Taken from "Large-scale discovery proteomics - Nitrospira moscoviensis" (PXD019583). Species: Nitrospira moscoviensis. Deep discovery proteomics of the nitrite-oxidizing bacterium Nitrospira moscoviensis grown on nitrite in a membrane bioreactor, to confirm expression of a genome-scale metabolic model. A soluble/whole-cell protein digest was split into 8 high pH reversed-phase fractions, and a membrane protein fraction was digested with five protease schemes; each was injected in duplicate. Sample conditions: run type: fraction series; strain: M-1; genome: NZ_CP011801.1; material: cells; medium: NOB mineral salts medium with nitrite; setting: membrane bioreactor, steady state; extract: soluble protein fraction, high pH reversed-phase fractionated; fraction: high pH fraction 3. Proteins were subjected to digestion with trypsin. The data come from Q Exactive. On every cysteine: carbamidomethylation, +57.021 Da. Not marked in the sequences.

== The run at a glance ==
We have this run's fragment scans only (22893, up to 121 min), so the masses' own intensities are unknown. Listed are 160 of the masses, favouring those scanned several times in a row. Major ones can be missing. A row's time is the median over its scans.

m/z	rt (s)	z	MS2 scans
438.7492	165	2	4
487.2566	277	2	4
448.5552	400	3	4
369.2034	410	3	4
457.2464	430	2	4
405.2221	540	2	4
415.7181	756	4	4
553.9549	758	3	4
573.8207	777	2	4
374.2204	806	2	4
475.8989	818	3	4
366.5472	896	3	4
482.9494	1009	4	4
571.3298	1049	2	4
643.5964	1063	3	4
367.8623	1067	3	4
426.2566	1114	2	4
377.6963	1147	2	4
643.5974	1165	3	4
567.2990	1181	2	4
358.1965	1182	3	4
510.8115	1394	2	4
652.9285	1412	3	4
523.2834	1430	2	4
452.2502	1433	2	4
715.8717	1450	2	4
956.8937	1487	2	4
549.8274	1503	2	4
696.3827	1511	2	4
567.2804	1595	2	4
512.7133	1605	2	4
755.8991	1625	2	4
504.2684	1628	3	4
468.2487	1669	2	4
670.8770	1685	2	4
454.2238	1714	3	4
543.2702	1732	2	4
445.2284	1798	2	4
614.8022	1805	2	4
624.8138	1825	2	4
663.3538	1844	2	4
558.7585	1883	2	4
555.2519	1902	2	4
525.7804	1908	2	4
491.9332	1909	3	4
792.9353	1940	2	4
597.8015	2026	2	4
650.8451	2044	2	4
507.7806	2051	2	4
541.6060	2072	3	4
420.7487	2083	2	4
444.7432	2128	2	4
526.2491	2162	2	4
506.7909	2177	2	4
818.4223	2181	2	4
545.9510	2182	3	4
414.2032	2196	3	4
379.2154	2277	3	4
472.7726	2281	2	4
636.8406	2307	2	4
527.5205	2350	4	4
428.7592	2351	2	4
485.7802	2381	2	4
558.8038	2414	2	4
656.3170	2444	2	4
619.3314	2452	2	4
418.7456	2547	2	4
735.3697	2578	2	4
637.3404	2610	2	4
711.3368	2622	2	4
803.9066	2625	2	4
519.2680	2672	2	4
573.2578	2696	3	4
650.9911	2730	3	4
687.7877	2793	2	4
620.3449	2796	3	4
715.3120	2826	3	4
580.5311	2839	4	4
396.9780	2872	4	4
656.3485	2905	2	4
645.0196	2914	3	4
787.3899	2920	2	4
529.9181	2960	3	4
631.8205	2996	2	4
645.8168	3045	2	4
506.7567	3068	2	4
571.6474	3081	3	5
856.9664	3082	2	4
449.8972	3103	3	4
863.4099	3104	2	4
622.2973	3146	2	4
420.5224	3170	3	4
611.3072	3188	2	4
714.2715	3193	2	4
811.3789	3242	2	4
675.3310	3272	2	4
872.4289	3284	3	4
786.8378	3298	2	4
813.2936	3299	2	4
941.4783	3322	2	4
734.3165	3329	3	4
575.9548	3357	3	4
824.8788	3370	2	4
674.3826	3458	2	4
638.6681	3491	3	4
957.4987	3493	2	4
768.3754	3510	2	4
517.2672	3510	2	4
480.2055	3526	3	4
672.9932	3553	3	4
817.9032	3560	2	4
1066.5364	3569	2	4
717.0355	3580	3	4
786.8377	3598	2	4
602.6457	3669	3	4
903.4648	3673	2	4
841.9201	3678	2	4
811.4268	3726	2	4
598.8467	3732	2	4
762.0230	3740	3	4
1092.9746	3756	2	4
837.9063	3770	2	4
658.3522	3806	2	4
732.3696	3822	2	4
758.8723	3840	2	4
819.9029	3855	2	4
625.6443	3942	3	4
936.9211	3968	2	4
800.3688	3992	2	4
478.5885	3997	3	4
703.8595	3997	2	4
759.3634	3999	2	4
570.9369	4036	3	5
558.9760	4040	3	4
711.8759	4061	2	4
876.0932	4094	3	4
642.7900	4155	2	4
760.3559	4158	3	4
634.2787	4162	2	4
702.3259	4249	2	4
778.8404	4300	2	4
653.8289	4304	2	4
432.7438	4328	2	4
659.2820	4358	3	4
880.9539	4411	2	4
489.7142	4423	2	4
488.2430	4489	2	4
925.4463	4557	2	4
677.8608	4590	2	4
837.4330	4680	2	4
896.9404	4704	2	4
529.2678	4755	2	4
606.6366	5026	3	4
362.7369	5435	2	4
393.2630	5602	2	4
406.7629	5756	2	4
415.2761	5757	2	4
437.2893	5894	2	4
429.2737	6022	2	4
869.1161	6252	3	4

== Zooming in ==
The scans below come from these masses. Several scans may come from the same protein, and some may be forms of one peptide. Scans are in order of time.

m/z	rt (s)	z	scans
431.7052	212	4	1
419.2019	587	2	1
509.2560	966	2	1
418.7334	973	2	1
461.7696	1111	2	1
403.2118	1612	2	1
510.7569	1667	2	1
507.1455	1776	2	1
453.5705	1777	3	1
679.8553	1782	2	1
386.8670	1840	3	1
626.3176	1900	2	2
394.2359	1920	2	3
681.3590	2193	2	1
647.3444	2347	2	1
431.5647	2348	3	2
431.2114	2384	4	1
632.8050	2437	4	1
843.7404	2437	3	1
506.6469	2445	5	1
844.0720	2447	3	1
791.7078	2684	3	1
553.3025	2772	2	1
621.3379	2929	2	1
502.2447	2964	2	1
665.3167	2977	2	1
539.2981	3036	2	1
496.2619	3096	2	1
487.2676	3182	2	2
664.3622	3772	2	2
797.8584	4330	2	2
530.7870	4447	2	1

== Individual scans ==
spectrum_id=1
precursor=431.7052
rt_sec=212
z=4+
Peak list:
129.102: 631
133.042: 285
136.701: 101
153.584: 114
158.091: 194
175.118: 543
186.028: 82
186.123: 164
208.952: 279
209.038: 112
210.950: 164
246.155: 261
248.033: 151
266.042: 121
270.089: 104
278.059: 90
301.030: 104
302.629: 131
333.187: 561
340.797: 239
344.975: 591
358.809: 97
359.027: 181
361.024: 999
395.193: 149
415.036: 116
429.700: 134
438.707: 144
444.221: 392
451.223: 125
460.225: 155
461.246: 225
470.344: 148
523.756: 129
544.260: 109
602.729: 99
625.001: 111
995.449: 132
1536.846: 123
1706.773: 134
Assignment: GKNSHQHSAVGCQSAR
Conf.: very high
Source protein: lipopolysaccharide heptosyltransferase II (gmhB, A0A0K2GGF9)
Annotation:
y1 175.118
y2 246.155
y3 333.187
y4 461.246
b2 186.123
b7^2 395.193
b8^2 438.707
b10^2 523.756
y1-17 158.091
y4-17 444.221
y5-17^2 302.629
b8-18^2 429.700
imm(C(cam)) 133.042

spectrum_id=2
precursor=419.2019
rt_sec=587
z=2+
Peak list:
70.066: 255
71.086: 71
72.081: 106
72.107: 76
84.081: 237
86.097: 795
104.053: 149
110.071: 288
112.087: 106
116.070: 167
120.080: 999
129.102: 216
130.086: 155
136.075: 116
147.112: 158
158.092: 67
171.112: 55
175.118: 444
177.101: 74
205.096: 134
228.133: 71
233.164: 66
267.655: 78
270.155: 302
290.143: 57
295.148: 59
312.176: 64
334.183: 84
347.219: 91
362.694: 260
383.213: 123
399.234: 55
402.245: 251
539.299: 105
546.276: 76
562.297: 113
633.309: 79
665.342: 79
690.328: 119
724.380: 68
Assignment: FGSYAHR
Conf.: very high
Source protein: Uncharacterized protein (NITMOv2_4145, A0A0K2GIT5)
Annotation:
y1 175.118
y2 312.176
y3 383.213
y4 546.276
y5 633.309
y6 690.328
b2 205.096
y1-17 158.092
y2-17 295.148
a2 177.101
imm(H) 110.071
imm(R-17) 112.087
imm(F) 120.080
imm(Y) 136.075

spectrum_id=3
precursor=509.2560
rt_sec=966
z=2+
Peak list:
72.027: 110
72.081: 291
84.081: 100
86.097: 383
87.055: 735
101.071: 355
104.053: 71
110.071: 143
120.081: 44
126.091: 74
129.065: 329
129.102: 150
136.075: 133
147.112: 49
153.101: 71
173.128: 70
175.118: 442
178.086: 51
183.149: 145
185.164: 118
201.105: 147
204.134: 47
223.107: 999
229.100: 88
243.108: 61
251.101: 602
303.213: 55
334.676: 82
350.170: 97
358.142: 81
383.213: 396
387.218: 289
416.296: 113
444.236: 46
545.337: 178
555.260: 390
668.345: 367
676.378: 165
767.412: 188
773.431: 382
Assignment: SYVIGDHAR
Conf.: very high
Source protein: lipopolysaccharide heptosyltransferase II (gmhB, A0A0K2GGF9)
Annotation:
y1 175.118
y3 383.213
y5 555.260
y6 668.345
y6^2 334.676
y7 767.412
b2 251.101
b3 350.170
a2 223.107
imm(V) 72.081
imm(L/I) 86.097
imm(H) 110.071
imm(Y) 136.075

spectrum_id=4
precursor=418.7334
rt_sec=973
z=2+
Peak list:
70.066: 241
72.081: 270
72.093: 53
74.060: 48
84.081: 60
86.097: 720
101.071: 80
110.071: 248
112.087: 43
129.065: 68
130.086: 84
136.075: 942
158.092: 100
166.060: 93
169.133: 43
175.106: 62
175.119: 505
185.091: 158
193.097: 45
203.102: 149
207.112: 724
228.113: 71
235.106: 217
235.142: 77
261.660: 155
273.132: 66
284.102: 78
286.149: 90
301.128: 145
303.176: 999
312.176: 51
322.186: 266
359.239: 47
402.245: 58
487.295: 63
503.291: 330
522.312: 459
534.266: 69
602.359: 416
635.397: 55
Assignment: AYVTQVR
Conf.: high
Source protein: Glutamyl-tRNA(Gln) amidotransferase subunit A (gatA, A0A0K2GG32)
Annotation:
y1 175.119
y3 402.245
y4 503.291
y5 602.359
b2 235.106
y1-17 158.092
a2 207.112
imm(V) 72.081
imm(T) 74.060
imm(Q) 101.071
imm(R-17) 112.087
imm(Y) 136.075

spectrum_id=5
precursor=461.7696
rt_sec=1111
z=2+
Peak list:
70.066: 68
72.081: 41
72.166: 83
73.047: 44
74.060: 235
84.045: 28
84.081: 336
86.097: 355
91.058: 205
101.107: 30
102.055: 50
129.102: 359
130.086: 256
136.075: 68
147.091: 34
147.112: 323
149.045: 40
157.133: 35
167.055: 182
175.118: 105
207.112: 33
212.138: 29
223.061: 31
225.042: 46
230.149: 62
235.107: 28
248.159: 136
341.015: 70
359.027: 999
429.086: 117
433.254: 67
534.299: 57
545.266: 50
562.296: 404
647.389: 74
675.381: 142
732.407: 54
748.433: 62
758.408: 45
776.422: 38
Assignment: RLYELTK
Conf.: very high
Source protein: Acetolactate synthase (ilvI, A0A0K2G8J7)
Annotation:
y1 147.112
y2 248.159
b3 433.254
b4 562.296
b5 675.381
b6 776.422
y1-18 129.102
y1-17 130.086
y2-18 230.149
b4-17 545.266
a4 534.299
a5 647.389
a6 748.433
imm(T) 74.060
imm(E-18) 84.045
imm(K-17) 84.081
imm(L/I) 86.097
imm(K) 101.107
imm(E) 102.055
imm(Y) 136.075

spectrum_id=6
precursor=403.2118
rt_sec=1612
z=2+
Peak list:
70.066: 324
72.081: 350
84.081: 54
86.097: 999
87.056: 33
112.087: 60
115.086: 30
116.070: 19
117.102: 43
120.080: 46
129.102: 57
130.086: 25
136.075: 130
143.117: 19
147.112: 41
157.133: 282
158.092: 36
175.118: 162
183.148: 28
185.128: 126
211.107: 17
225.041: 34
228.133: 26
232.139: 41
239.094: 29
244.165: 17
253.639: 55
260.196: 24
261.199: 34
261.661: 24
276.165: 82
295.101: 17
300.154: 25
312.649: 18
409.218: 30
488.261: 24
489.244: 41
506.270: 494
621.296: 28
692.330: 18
Assignment: LADPSFR
Conf.: very high
Source protein: 4-alpha-glucanotransferase (malQ, A0A0K2G9G5)
Annotation:
y1 175.118
y3 409.218
y4 506.270
y4^2 253.639
y5 621.296
y6 692.330
b2 185.128
b3 300.154
y1-17 158.092
y4-18 488.261
y4-17 489.244
a2 157.133
imm(P) 70.066
imm(L/I) 86.097
imm(R-17) 112.087
imm(F) 120.080

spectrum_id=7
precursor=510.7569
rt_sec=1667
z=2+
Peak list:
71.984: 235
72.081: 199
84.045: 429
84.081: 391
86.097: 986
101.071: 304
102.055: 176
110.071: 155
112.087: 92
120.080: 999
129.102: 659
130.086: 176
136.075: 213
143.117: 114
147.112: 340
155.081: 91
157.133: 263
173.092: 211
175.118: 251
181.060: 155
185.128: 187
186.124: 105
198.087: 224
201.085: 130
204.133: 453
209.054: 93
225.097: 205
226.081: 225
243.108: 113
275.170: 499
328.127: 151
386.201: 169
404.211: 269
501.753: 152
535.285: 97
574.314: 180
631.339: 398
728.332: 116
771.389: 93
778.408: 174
Assignment: QNFGGIEAGK
Conf.: very high
Source protein: Outer membrane protein beta-barrel domain-containing protein (NITMOv2_0306, A0A0K2G798)
Annotation:
y1 147.112
y2 204.133
y3 275.170
y4 404.211
y6 574.314
y7 631.339
y8 778.408
b2 243.108
y1-18 129.102
y1-17 130.086
y2-18 186.124
y4-18 386.201
b2-18 225.097
b2-17 226.081
b7-18 728.332
a1 101.071
precursor-18^2 501.753
int(EA-28) 173.092
int(EA) 201.085
imm(E-18) 84.045
imm(K-17) 84.081
imm(L/I) 86.097
imm(E) 102.055
imm(F) 120.080

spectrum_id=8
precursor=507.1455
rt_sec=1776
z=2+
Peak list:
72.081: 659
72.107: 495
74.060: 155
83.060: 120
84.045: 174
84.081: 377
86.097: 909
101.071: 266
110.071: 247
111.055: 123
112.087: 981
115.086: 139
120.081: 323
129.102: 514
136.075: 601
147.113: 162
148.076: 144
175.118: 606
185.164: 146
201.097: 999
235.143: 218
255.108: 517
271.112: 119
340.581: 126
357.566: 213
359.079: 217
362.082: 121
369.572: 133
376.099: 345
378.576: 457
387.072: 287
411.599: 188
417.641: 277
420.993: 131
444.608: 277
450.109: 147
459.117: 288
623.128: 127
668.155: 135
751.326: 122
Assignment: no reliable match

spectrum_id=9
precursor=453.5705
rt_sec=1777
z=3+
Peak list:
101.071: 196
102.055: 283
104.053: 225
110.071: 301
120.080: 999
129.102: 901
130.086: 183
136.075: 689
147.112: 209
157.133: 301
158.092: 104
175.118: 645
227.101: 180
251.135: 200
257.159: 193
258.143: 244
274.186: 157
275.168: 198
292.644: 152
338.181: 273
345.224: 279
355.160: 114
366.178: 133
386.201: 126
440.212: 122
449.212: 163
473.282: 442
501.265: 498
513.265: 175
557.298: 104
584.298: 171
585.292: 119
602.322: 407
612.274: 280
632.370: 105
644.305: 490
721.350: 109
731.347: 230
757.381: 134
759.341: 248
Assignment: KPETGMIEQAVR
Conf.: high
Source protein: lipopolysaccharide heptosyltransferase II (gmhB, A0A0K2GGF9)
Annotation:
y1 175.118
y2 274.186
y3 345.224
y4 473.282
y5 602.322
b5 513.265
b6 644.305
b7 757.381
y1-17 158.092
y2-17 257.159
y5-17 585.292
imm(Q) 101.071
imm(E) 102.055
imm(M) 104.053

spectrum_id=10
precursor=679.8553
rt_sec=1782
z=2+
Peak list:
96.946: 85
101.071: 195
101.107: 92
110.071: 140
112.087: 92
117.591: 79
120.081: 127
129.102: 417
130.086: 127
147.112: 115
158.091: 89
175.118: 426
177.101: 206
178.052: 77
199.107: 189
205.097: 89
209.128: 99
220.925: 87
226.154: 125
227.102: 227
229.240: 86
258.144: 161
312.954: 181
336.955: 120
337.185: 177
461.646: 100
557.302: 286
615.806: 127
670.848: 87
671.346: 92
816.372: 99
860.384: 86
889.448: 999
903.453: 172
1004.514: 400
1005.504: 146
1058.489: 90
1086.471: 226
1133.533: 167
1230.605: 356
Assignment: KPETGMIEQAVR
Conf.: high
Source protein: lipopolysaccharide heptosyltransferase II (gmhB, A0A0K2GGF9)
Annotation:
y1 175.118
y9 1004.514
y11 1230.605
y11^2 615.806
b2 226.154
y1-17 158.091
b2-17 209.128
b3-18 337.185
a1 101.107
precursor-18^2 670.848
precursor-17^2 671.346
imm(Q) 101.071
imm(R-17) 112.087

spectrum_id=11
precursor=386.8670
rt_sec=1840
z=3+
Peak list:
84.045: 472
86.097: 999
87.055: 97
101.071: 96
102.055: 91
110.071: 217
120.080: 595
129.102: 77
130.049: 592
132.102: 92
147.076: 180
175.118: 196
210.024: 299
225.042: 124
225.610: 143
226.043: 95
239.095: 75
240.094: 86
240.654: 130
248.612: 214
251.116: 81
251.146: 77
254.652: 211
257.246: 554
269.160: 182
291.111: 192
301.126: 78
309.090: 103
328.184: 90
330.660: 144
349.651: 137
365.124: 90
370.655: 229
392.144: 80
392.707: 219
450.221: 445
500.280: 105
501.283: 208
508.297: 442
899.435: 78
Assignment: RLTHFEDIQ
Conf.: very high
Source protein: Putative Carbohydrate/purine kinase, PfkB family (NITMOv2_3689, A0A0K2GGL4)
Annotation:
y1 147.076
b4 508.297
b4^2 254.652
b5^2 328.184
b6^2 392.707
b7 899.435
b7^2 450.221
y1-17 130.049
int(FED) 392.144
imm(E-18) 84.045
imm(L/I) 86.097
imm(Q) 101.071
imm(E) 102.055
imm(H) 110.071
imm(F) 120.080

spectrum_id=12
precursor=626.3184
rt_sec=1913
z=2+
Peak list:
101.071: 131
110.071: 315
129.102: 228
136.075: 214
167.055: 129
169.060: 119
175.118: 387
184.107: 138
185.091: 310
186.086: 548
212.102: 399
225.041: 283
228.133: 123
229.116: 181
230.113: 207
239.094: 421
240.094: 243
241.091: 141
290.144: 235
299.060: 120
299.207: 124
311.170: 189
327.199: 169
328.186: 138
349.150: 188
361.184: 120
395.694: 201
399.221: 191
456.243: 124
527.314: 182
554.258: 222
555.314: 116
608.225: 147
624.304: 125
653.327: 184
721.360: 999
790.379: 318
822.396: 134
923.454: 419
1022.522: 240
Assignment: QTVTTPGGTSFR
Conf.: very high
Source protein: 3-isopropylmalate dehydratase small subunit (leuD, A0A0K2GJQ3)
Annotation:
y1 175.118
y6 624.304
y7 721.360
y7^2 361.184
y9 923.454
y10 1022.522
b2 230.113
b2-18 212.102
b3-18 311.170
a1 101.071
int(VTTP) 399.221
Probable co-eluting peptide: GQYLHVSYER (2+), giving b2 186.086, b3 349.150, y4 554.258, y5 653.327, y6 790.379

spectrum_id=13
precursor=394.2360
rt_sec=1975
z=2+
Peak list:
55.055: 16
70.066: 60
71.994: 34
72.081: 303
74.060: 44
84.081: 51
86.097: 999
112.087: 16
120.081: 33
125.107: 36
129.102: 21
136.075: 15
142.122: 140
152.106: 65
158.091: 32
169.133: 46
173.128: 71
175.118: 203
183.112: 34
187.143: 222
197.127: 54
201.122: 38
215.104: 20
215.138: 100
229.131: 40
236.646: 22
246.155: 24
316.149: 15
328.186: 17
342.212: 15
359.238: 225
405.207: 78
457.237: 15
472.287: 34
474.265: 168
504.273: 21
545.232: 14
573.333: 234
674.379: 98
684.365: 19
Assignment: LTVDLAR
Conf.: very high
Source protein: 3-isopropylmalate dehydratase small subunit (leuD, A0A0K2GJQ3)
Annotation:
y1 175.118
y2 246.155
y3 359.238
y4 474.265
y5 573.333
y6 674.379
b2 215.138
y1-17 158.091
y2-17 229.131
y3-17 342.212
y4-17 457.237
b2-18 197.127
a2 187.143
int(TV-28) 173.128
int(TV-18) 183.112
int(TV) 201.122
int(VD) 215.104
int(TVD) 316.149
int(VDL) 328.186
imm(V) 72.081
imm(T) 74.060
imm(L/I) 86.097
imm(R-17) 112.087

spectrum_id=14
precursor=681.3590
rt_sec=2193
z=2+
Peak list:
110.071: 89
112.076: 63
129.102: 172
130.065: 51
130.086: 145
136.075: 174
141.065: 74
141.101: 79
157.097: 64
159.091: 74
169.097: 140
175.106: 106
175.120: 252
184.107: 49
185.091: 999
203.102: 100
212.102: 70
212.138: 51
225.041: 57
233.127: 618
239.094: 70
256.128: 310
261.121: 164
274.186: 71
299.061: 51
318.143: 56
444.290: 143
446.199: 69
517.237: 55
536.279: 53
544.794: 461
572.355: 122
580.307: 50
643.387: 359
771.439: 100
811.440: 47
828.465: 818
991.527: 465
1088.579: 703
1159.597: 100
Assignment: TTAPYGQAQGIVR
Conf.: very high
Source protein: lipopolysaccharide heptosyltransferase II (gmhB, A0A0K2GGF9)
Annotation:
y1 175.120
y2 274.186
y4 444.290
y6 643.387
y7 771.439
y8 828.465
y9 991.527
y10 1088.579
y10^2 544.794
y11^2 580.307
b2 203.102
y8-17 811.440
y10-17^2 536.279
b2-18 185.091
b3-18 256.128
a2 175.106
int(AP-28) 141.101
int(AP) 169.097
int(PY-28) 233.127
int(PY) 261.121
int(PYG) 318.143
int(PYGQ) 446.199
int(PYGQA) 517.237
imm(Y) 136.075

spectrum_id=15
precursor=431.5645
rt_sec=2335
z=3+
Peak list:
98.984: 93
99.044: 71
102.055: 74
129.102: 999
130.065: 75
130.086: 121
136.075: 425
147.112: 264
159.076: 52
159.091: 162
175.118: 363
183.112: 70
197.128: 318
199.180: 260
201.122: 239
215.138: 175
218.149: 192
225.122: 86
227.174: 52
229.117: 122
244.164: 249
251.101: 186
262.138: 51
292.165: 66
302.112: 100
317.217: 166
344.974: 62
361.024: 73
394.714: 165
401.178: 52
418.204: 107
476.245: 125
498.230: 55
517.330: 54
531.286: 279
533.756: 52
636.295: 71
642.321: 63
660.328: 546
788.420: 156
Assignment: ILDYKEIQDR
Conf.: very high
Source protein: Putative Carbohydrate/purine kinase, PfkB family (NITMOv2_3689, A0A0K2GGL4)
Annotation:
y1 175.118
y3 418.204
y4 531.286
y5 660.328
y6 788.420
y6^2 394.714
y7^2 476.245
y8^2 533.756
b2 227.174
y3-17 401.178
y5-18 642.321
a2 199.180
imm(E) 102.055
imm(Y) 136.075

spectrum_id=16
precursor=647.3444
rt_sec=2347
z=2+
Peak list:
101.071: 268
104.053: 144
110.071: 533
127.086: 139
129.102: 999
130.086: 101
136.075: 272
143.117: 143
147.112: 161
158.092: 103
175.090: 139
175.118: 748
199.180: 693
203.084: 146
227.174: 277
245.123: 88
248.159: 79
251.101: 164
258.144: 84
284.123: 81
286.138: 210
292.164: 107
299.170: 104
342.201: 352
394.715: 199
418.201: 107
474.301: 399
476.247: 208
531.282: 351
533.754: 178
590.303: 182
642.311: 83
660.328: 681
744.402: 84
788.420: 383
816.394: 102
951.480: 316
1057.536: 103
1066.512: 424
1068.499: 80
Assignment: ILDYKEIQDR isolated at M+1
Conf.: very high
Source protein: Putative Carbohydrate/purine kinase, PfkB family (NITMOv2_3689, A0A0K2GGL4)
Annotation:
y1 175.118
y3 418.201
y4 531.282
y5 660.328
y6 788.420
y6^2 394.715
y7 951.480
y7^2 476.247
y8 1066.512
y8^2 533.754
y9^2 590.303
b2 227.174
b3 342.201
y1-17 158.092
y5-18 642.311
a2 199.180
int(KE) 258.144
int(YK) 292.164
imm(Q) 101.071
imm(Y) 136.075

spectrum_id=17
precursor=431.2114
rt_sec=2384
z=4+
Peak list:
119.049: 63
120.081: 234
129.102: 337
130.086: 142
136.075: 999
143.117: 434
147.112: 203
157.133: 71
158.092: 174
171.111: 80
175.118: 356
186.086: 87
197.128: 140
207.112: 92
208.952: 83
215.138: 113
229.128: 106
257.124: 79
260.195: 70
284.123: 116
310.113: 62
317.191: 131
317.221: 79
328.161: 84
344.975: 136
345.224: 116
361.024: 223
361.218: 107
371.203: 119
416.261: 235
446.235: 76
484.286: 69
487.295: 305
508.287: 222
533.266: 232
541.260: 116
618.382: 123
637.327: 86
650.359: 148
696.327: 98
Assignment: AVNDTMGHDVGDHLLK
Conf.: low
Source protein: Putative Signal transduction response regulator, receiver and diguanylate cyclase domain (NITMOv2_0315, A0A0K2G722), if the peptide is right
Annotation:
y1 147.112
y2 260.195
b2 171.111
y1-18 129.102
y1-17 130.086
a2 143.117
Probable co-eluting peptide: NAAADQAYAAVAR (3+), giving y1 175.118, b2 186.086, b3 257.124, b4 328.161, y3 345.224, y4 416.261, y5 487.295, y6 650.359

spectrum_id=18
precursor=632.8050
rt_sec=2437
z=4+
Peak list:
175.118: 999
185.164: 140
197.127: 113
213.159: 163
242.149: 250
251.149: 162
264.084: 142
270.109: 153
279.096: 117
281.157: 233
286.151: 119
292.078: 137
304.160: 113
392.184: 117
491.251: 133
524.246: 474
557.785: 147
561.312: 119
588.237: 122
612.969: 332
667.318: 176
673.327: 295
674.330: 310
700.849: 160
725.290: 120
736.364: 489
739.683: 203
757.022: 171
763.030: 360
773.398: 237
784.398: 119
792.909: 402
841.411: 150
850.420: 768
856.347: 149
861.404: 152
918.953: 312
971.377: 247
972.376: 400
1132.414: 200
Assignment: AGIASEYHDIAGTQHVTTDETRR
Conf.: high
Source protein: 4-alpha-glucanotransferase (malQ, A0A0K2G9G5)
Annotation:
y1 175.118
y4 561.312
y4^2 281.157
y9^2 557.785
y12^2 700.849
y13^2 736.364
y13^3 491.251
y14^2 792.909
y15^2 850.420
y16^2 918.953
y16^3 612.969
y17^3 667.318
y20^3 763.030
b3 242.149
y7-17 861.404
y14-17^2 784.398
y15-18^2 841.411

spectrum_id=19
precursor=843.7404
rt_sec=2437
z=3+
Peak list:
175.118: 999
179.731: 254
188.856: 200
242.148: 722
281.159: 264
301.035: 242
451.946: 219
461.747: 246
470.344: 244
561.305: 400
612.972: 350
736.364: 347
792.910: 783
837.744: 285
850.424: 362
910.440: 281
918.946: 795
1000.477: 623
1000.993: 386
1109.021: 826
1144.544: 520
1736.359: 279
Assignment: AGIASEYHDIAGTQHVTTDETRR isolated at M+1
Conf.: high
Source protein: 4-alpha-glucanotransferase (malQ, A0A0K2G9G5)
Annotation:
y1 175.118
y4 561.305
y4^2 281.159
y13^2 736.364
y14^2 792.910
y15^2 850.424
y16^2 918.946
y17^2 1000.477
b3 242.148
y16-17^2 910.440
precursor-17^3 837.744

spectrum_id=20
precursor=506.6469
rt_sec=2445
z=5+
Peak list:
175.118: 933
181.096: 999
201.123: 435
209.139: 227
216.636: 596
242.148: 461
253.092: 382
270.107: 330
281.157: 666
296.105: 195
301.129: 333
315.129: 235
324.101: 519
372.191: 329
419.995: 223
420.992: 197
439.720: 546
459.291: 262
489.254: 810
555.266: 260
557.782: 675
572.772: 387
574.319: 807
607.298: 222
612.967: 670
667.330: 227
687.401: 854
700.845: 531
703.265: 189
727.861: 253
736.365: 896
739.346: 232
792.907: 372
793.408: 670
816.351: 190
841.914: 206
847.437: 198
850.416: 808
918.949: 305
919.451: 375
Assignment: AGIASEYHDIAGTQHVTTDETRR isolated at M+1
Conf.: very high
Source protein: 4-alpha-glucanotransferase (malQ, A0A0K2G9G5)
Annotation:
y1 175.118
y3^2 216.636
y4^2 281.157
y7^2 439.720
y8^2 489.254
y9^2 557.782
y9^3 372.191
y12^2 700.845
y13^2 736.365
y14^2 792.907
y15^2 850.416
y16^2 918.949
y16^3 612.967
y17^3 667.330
y19^3 739.346
b3 242.148
y13-17^2 727.861
y15-17^2 841.914
int(VT) 201.123
int(HD) 253.092
int(YH) 301.129
y14^2 M+1 793.408
y16^2 M+1 919.451

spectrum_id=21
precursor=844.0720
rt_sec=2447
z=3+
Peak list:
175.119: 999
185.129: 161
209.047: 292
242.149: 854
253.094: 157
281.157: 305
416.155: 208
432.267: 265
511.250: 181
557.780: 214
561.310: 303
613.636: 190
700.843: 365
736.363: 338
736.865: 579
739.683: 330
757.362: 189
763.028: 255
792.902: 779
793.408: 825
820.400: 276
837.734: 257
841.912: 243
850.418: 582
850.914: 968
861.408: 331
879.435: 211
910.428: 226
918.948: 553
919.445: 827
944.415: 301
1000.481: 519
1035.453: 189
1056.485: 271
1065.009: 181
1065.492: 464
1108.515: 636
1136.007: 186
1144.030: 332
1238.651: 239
Assignment: AGIASEYHDIAGTQHVTTDETRR isolated at M+2
Conf.: very high
Source protein: 4-alpha-glucanotransferase (malQ, A0A0K2G9G5)
Annotation:
y1 175.119
y3 432.267
y4 561.310
y4^2 281.157
y9^2 557.780
y12^2 700.843
y13^2 736.363
y14^2 792.902
y15^2 850.418
y16^2 918.948
y17^2 1000.481
y18^2 1065.009
y19^2 1108.515
y20^2 1144.030
y20^3 763.028
b3 242.149
b9 944.415
y7-17 861.408
y15-17^2 841.912
y16-17^2 910.428
y18-17^2 1056.485
b6-18 511.250
precursor-17^3 837.734
int(IA) 185.129
int(HD) 253.094
int(YHD) 416.155
y13^2 M+1 736.865
y14^2 M+1 793.408
y15^2 M+1 850.914
y16^2 M+1 919.445

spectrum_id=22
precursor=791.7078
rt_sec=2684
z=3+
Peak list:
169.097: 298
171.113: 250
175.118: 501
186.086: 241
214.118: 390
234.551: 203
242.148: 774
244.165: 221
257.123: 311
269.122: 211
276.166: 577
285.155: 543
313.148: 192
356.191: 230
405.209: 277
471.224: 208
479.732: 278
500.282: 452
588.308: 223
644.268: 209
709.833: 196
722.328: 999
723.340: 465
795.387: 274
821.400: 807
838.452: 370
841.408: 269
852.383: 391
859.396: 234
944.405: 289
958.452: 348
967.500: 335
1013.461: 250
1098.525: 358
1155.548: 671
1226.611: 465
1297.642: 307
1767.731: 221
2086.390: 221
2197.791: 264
Assignment: AGIASEYHDIAGTQHVTTDETR isolated at M+1
Conf.: high
Source protein: 4-alpha-glucanotransferase (malQ, A0A0K2G9G5)
Annotation:
y1 175.118
y2 276.166
y3 405.209
y6 722.328
y7 821.400
y8 958.452
y8^2 479.732
b3 242.148
b9 944.405
y8-17^2 471.224

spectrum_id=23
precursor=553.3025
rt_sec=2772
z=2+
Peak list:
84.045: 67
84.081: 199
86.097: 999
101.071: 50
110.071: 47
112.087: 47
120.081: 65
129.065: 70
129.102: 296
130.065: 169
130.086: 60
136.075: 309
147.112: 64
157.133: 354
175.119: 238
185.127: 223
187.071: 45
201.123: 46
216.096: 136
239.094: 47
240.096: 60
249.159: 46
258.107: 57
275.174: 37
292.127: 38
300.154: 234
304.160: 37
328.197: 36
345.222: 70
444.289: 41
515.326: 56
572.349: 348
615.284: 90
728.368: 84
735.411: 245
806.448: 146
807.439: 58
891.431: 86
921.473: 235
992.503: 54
Assignment: LADAYGAVGLR
Conf.: very high
Source protein: Acetolactate synthase (ilvI, A0A0K2G8J7)
Annotation:
y1 175.119
y3 345.222
y4 444.289
y5 515.326
y6 572.349
y7 735.411
y8 806.448
y9 921.473
y10 992.503
b2 185.127
b3 300.154
y3-17 328.197
a2 157.133
int(GA-28) 101.071
int(GA) 129.065
int(AD) 187.071
int(ADA) 258.107
int(AYG) 292.127
imm(L/I) 86.097
imm(R-17) 112.087
imm(Y) 136.075

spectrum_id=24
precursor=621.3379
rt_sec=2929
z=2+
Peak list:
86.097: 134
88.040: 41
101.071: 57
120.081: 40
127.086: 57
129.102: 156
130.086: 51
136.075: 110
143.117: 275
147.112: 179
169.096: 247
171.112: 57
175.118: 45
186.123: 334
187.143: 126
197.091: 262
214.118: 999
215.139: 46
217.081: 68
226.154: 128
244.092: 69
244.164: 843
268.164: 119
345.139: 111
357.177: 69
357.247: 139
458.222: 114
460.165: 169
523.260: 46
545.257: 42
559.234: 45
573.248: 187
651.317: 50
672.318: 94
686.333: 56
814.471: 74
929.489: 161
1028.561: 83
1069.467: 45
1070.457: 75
Assignment: VNVDTDQIIPK
Conf.: very high
Source protein: 3-isopropylmalate dehydratase small subunit (leuD, A0A0K2GJQ3)
Annotation:
y1 147.112
y2 244.164
y3 357.247
y8 929.489
y9 1028.561
b2 214.118
y1-18 129.102
y1-17 130.086
y2-18 226.154
b2-17 197.091
a2 186.123
int(DT) 217.081
int(DQ) 244.092
int(TDQ) 345.139
int(DQI) 357.177
int(TDQI) 458.222
int(DTDQ) 460.165
imm(L/I) 86.097
imm(D) 88.040
imm(Q) 101.071

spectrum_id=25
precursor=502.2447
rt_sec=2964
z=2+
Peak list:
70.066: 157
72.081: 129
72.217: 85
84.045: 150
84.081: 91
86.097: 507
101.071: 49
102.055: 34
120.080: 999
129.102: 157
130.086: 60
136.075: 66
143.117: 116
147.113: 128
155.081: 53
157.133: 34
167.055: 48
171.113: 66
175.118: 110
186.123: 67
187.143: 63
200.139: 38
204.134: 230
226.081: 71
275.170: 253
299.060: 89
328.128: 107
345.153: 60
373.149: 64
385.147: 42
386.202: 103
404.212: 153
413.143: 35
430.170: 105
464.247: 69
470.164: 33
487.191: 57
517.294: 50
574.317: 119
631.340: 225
Compared with scan 7, the neutral mass is about 17.02 Da lighter. Shared peaks include scan 7's y1, y2, y3, y4, y6 and y7. Shifted by that mass: that scan's b2 to 226.081.
Assignment: (-17.03)-QNFGGIEAGK
Conf.: very high
Source protein: Outer membrane protein beta-barrel domain-containing protein (NITMOv2_0306, A0A0K2G798)
Annotation:
y1 147.113
y2 204.134
y3 275.170
y4 404.212
y5 517.294
y6 574.317
y7 631.340
b2 226.081
b3 373.149
b4 430.170
b5 487.191
y1-18 129.102
y1-17 130.086
y2-18 186.123
y4-18 386.202
b4-17 413.143
b5-17 470.164
a1 84.045
a3 345.153
int(GI-28) 143.117
int(GI) 171.113
imm(K-17) 84.081
imm(L/I) 86.097
imm(Q) 101.071
imm(E) 102.055
imm(F) 120.080

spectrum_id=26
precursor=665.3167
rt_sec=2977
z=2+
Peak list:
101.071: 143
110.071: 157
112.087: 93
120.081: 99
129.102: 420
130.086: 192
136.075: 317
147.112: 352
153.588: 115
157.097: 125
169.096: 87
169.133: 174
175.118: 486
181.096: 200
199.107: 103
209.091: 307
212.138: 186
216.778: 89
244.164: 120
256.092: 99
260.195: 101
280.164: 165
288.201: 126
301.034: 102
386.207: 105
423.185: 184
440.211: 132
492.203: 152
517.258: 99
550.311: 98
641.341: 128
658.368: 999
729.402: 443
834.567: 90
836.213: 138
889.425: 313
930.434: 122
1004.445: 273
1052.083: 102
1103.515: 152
Assignment: EPVDCAPCLLR
Conf.: very high
Source protein: lipopolysaccharide heptosyltransferase II (gmhB, A0A0K2GGF9)
Annotation:
y1 175.118
y2 288.201
y5 658.368
y6 729.402
y7 889.425
y8 1004.445
y9 1103.515
y5-17 641.341
b2-18 209.091
b4-18 423.185
a2 199.107
int(AP) 169.096
imm(R-17) 112.087

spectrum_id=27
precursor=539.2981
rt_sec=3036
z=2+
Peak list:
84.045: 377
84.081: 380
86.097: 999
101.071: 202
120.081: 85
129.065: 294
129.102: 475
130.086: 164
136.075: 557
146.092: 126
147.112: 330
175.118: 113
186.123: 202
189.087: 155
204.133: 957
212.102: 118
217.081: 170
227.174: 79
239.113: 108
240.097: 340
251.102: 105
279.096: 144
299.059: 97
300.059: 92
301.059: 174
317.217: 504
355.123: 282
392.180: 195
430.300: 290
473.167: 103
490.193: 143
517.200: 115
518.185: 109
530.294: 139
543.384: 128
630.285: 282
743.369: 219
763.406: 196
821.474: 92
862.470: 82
Assignment: QQDYLLLGK
Conf.: very high
Source protein: Glutamyl-tRNA(Gln) amidotransferase subunit A (gatA, A0A0K2GG32)
Annotation:
y1 147.112
y2 204.133
y3 317.217
y4 430.300
y5 543.384
y7 821.474
y1-18 129.102
y1-17 130.086
y2-18 186.123
b2-18 239.113
b2-17 240.097
b3-17 355.123
b4-18 517.200
b4-17 518.185
b5-18 630.285
b6-18 743.369
a1 101.071
precursor-18^2 530.294
int(LL) 227.174
int(DY-28) 251.102
int(DY) 279.096
int(DYL) 392.180
imm(Q-17) 84.045
imm(K-17) 84.081
imm(L/I) 86.097
imm(Y) 136.075

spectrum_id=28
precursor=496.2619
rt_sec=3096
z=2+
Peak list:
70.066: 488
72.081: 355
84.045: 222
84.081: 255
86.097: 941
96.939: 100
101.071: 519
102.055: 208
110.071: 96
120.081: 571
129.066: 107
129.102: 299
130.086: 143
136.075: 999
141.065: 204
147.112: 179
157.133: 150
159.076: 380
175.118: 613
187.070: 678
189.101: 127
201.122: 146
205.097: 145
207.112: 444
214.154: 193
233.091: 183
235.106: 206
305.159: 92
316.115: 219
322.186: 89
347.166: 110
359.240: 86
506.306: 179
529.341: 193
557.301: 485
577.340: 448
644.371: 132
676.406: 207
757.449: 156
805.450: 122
Assignment: GEEVAALFR
Conf.: very high
Source protein: 3-isopropylmalate dehydratase small subunit (leuD, A0A0K2GJQ3)
Annotation:
y1 175.118
y2 322.186
y4 506.306
y5 577.340
y6 676.406
y7 805.450
b2 187.070
b3 316.115
y2-17 305.159
a2 159.076
imm(V) 72.081
imm(E-18) 84.045
imm(L/I) 86.097
imm(E) 102.055
imm(F) 120.081

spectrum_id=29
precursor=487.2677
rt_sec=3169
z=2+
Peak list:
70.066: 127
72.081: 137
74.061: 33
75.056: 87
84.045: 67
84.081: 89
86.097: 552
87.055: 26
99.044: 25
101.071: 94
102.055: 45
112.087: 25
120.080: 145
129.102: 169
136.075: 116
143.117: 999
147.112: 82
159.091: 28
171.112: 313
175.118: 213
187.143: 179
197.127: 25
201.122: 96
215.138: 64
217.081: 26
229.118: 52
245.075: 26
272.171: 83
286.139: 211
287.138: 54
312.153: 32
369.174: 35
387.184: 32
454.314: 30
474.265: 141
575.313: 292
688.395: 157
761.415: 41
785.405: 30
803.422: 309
Assignment: GIDLTGLER
Conf.: very high
Source protein: Putative Carbohydrate/purine kinase, PfkB family (NITMOv2_3689, A0A0K2GGL4)
Annotation:
y1 175.118
y4 474.265
y5 575.313
y6 688.395
y7 803.422
b2 171.112
b3 286.139
y7-18 785.405
a2 143.117
int(LT-28) 187.143
int(LT-18) 197.127
int(ID-28) 201.122
int(LT) 215.138
int(ID) 229.118
int(DLTG) 387.184
imm(T) 74.061
imm(E-18) 84.045
imm(L/I) 86.097
imm(E) 102.055
imm(R-17) 112.087

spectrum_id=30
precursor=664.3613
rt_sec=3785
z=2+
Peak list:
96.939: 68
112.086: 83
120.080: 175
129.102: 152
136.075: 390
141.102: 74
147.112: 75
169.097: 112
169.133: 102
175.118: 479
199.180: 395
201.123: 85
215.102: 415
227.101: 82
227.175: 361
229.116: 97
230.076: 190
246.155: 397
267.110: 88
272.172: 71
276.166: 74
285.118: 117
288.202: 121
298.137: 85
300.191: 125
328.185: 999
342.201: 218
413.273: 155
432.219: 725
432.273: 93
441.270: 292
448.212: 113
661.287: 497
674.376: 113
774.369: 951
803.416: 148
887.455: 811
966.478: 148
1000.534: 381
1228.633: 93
Assignment: VDILIINDGEAR
Conf.: very high
Source protein: Putative Carbohydrate/purine kinase, PfkB family (NITMOv2_3689, A0A0K2GGL4)
Annotation:
y1 175.118
y2 246.155
y4 432.219
y6 661.287
y7 774.369
y8 887.455
y9 1000.534
y11 1228.633
b2 215.102
b3 328.185
b4 441.270
a3 300.191
a4 413.273
int(IL-28) 199.180
int(DI-28) 201.123
int(IL) 227.175
int(DI) 229.116
int(ND) 230.076
int(DIL) 342.201
imm(R-17) 112.086

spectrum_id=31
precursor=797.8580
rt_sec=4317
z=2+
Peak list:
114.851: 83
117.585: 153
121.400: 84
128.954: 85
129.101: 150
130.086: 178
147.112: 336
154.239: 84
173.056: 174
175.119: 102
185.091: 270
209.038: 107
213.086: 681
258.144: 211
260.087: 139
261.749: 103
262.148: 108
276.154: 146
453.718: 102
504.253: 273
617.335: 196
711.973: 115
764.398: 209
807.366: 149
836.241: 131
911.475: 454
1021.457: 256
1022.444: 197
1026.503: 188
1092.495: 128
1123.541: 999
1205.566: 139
Assignment: DGSPDPDFFLNQSR
Conf.: very high
Source protein: 3-isopropylmalate dehydratase small subunit (leuD, A0A0K2GJQ3)
Annotation:
y1 175.119
y2 262.148
y4 504.253
y5 617.335
y6 764.398
y7 911.475
y8 1026.503
y9 1123.541
b2 173.056
b3 260.087
int(SP) 185.091
int(PD) 213.086

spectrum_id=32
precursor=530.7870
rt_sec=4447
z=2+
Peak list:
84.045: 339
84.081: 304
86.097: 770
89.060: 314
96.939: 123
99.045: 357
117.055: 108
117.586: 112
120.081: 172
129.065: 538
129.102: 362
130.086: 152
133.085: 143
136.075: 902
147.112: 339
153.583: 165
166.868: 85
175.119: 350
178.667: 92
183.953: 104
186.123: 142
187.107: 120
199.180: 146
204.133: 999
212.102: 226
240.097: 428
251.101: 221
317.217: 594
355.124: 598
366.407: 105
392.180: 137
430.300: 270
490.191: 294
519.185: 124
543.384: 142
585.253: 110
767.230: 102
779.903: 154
Relative to scan 27, this peptide measures about 17.02 Da lighter. Recurring here: scan 27's y1, y2, y3, y4 and y5.
Assignment: (-17.03)-QQDYLLLGK
Conf.: very high
Source protein: Glutamyl-tRNA(Gln) amidotransferase subunit A (gatA, A0A0K2GG32)
Annotation:
y1 147.112
y2 204.133
y3 317.217
y4 430.300
y5 543.384
b2 240.097
b3 355.124
y1-18 129.102
y1-17 130.086
y2-18 186.123
y2-17 187.107
a1 84.045
a2 212.102
int(DYL) 392.180
imm(K-17) 84.081
imm(L/I) 86.097
imm(Y) 136.075

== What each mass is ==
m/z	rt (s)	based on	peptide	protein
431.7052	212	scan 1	GKNSHQHSAVGCQSAR	gmhB
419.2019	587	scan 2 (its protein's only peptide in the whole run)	FGSYAHR	Uncharacterized protein (A0A0K2GIT5) (rests on one peptide)
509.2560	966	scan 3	SYVIGDHAR	gmhB
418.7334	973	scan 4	AYVTQVR	gatA
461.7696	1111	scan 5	RLYELTK	ilvI
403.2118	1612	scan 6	LADPSFR	malQ
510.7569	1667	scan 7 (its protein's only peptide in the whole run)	QNFGGIEAGK	Outer membrane protein beta-barrel domain-containing protein (A0A0K2G798) (rests on one peptide)
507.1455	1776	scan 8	not assigned	-
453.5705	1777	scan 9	KPETGMIEQAVR	gmhB
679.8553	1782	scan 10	KPETGMIEQAVR	gmhB
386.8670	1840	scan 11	RLTHFEDIQ	Putative Carbohydrate/purine kinase, PfkB family (A0A0K2GGL4)
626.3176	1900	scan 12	QTVTTPGGTSFR	leuD
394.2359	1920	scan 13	LTVDLAR	leuD
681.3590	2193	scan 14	TTAPYGQAQGIVR	gmhB
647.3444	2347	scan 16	ILDYKEIQDR isolated at M+1	Putative Carbohydrate/purine kinase, PfkB family (A0A0K2GGL4)
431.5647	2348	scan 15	ILDYKEIQDR	Putative Carbohydrate/purine kinase, PfkB family (A0A0K2GGL4)
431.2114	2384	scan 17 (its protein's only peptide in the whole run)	AVNDTMGHDVGDHLLK (uncertain)	Putative Signal transduction response regulator, receiver and diguanylate cyclase domain (A0A0K2G722), if the peptide is right (rests on one peptide)
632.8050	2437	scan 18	AGIASEYHDIAGTQHVTTDETRR	malQ
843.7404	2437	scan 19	AGIASEYHDIAGTQHVTTDETRR isolated at M+1	malQ
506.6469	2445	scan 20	AGIASEYHDIAGTQHVTTDETRR isolated at M+1	malQ
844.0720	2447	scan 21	AGIASEYHDIAGTQHVTTDETRR isolated at M+2	malQ
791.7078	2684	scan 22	AGIASEYHDIAGTQHVTTDETR isolated at M+1	malQ
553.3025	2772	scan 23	LADAYGAVGLR	ilvI
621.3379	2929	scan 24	VNVDTDQIIPK	leuD
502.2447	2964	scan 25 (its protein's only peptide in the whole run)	(-17.03)-QNFGGIEAGK	Outer membrane protein beta-barrel domain-containing protein (A0A0K2G798) (rests on one peptide)
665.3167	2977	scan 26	EPVDCAPCLLR	gmhB
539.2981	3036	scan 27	QQDYLLLGK	gatA
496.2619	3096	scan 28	GEEVAALFR	leuD
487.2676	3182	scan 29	GIDLTGLER	Putative Carbohydrate/purine kinase, PfkB family (A0A0K2GGL4)
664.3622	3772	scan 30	VDILIINDGEAR	Putative Carbohydrate/purine kinase, PfkB family (A0A0K2GGL4)
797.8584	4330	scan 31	DGSPDPDFFLNQSR	leuD
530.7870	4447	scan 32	(-17.03)-QQDYLLLGK	gatA

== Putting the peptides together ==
- Scans 1, 3, 9, 10, 14 and 26: 5 peptides of lipopolysaccharide heptosyltransferase II (gmhB, A0A0K2GGF9). These scans cover residues 314-337, 490-501, 510-518 and 571-586 of its 594 residues.
- Scans 4, 27 and 32: 2 peptides of Glutamyl-tRNA(Gln) amidotransferase subunit A (gatA, A0A0K2GG32). These scans cover residues 42-48 and 113-121 of its 488 residues.
- Scans 5 and 23: 2 peptides of Acetolactate synthase (ilvI, A0A0K2G8J7). These scans cover residues 378-384 and 506-516 of its 591 residues.
- Scans 6, 18, 19, 20, 21 and 22: 3 peptides of 4-alpha-glucanotransferase (malQ, A0A0K2G9G5). These scans cover residues 17-39 and 279-285 of its 749 residues.
- Scans 11, 15, 16, 29 and 30: 4 peptides of Putative Carbohydrate/purine kinase, PfkB family (NITMOv2_3689, A0A0K2GGL4). These scans cover residues 65-73, 165-176, 281-290 and 296-304 of its 304 residues.
- Scans 12, 13, 24, 28 and 31: 5 peptides of 3-isopropylmalate dehydratase small subunit (leuD, A0A0K2GJQ3). These scans cover residues 17-27, 51-64, 123-131 and 140-158 of its 205 residues.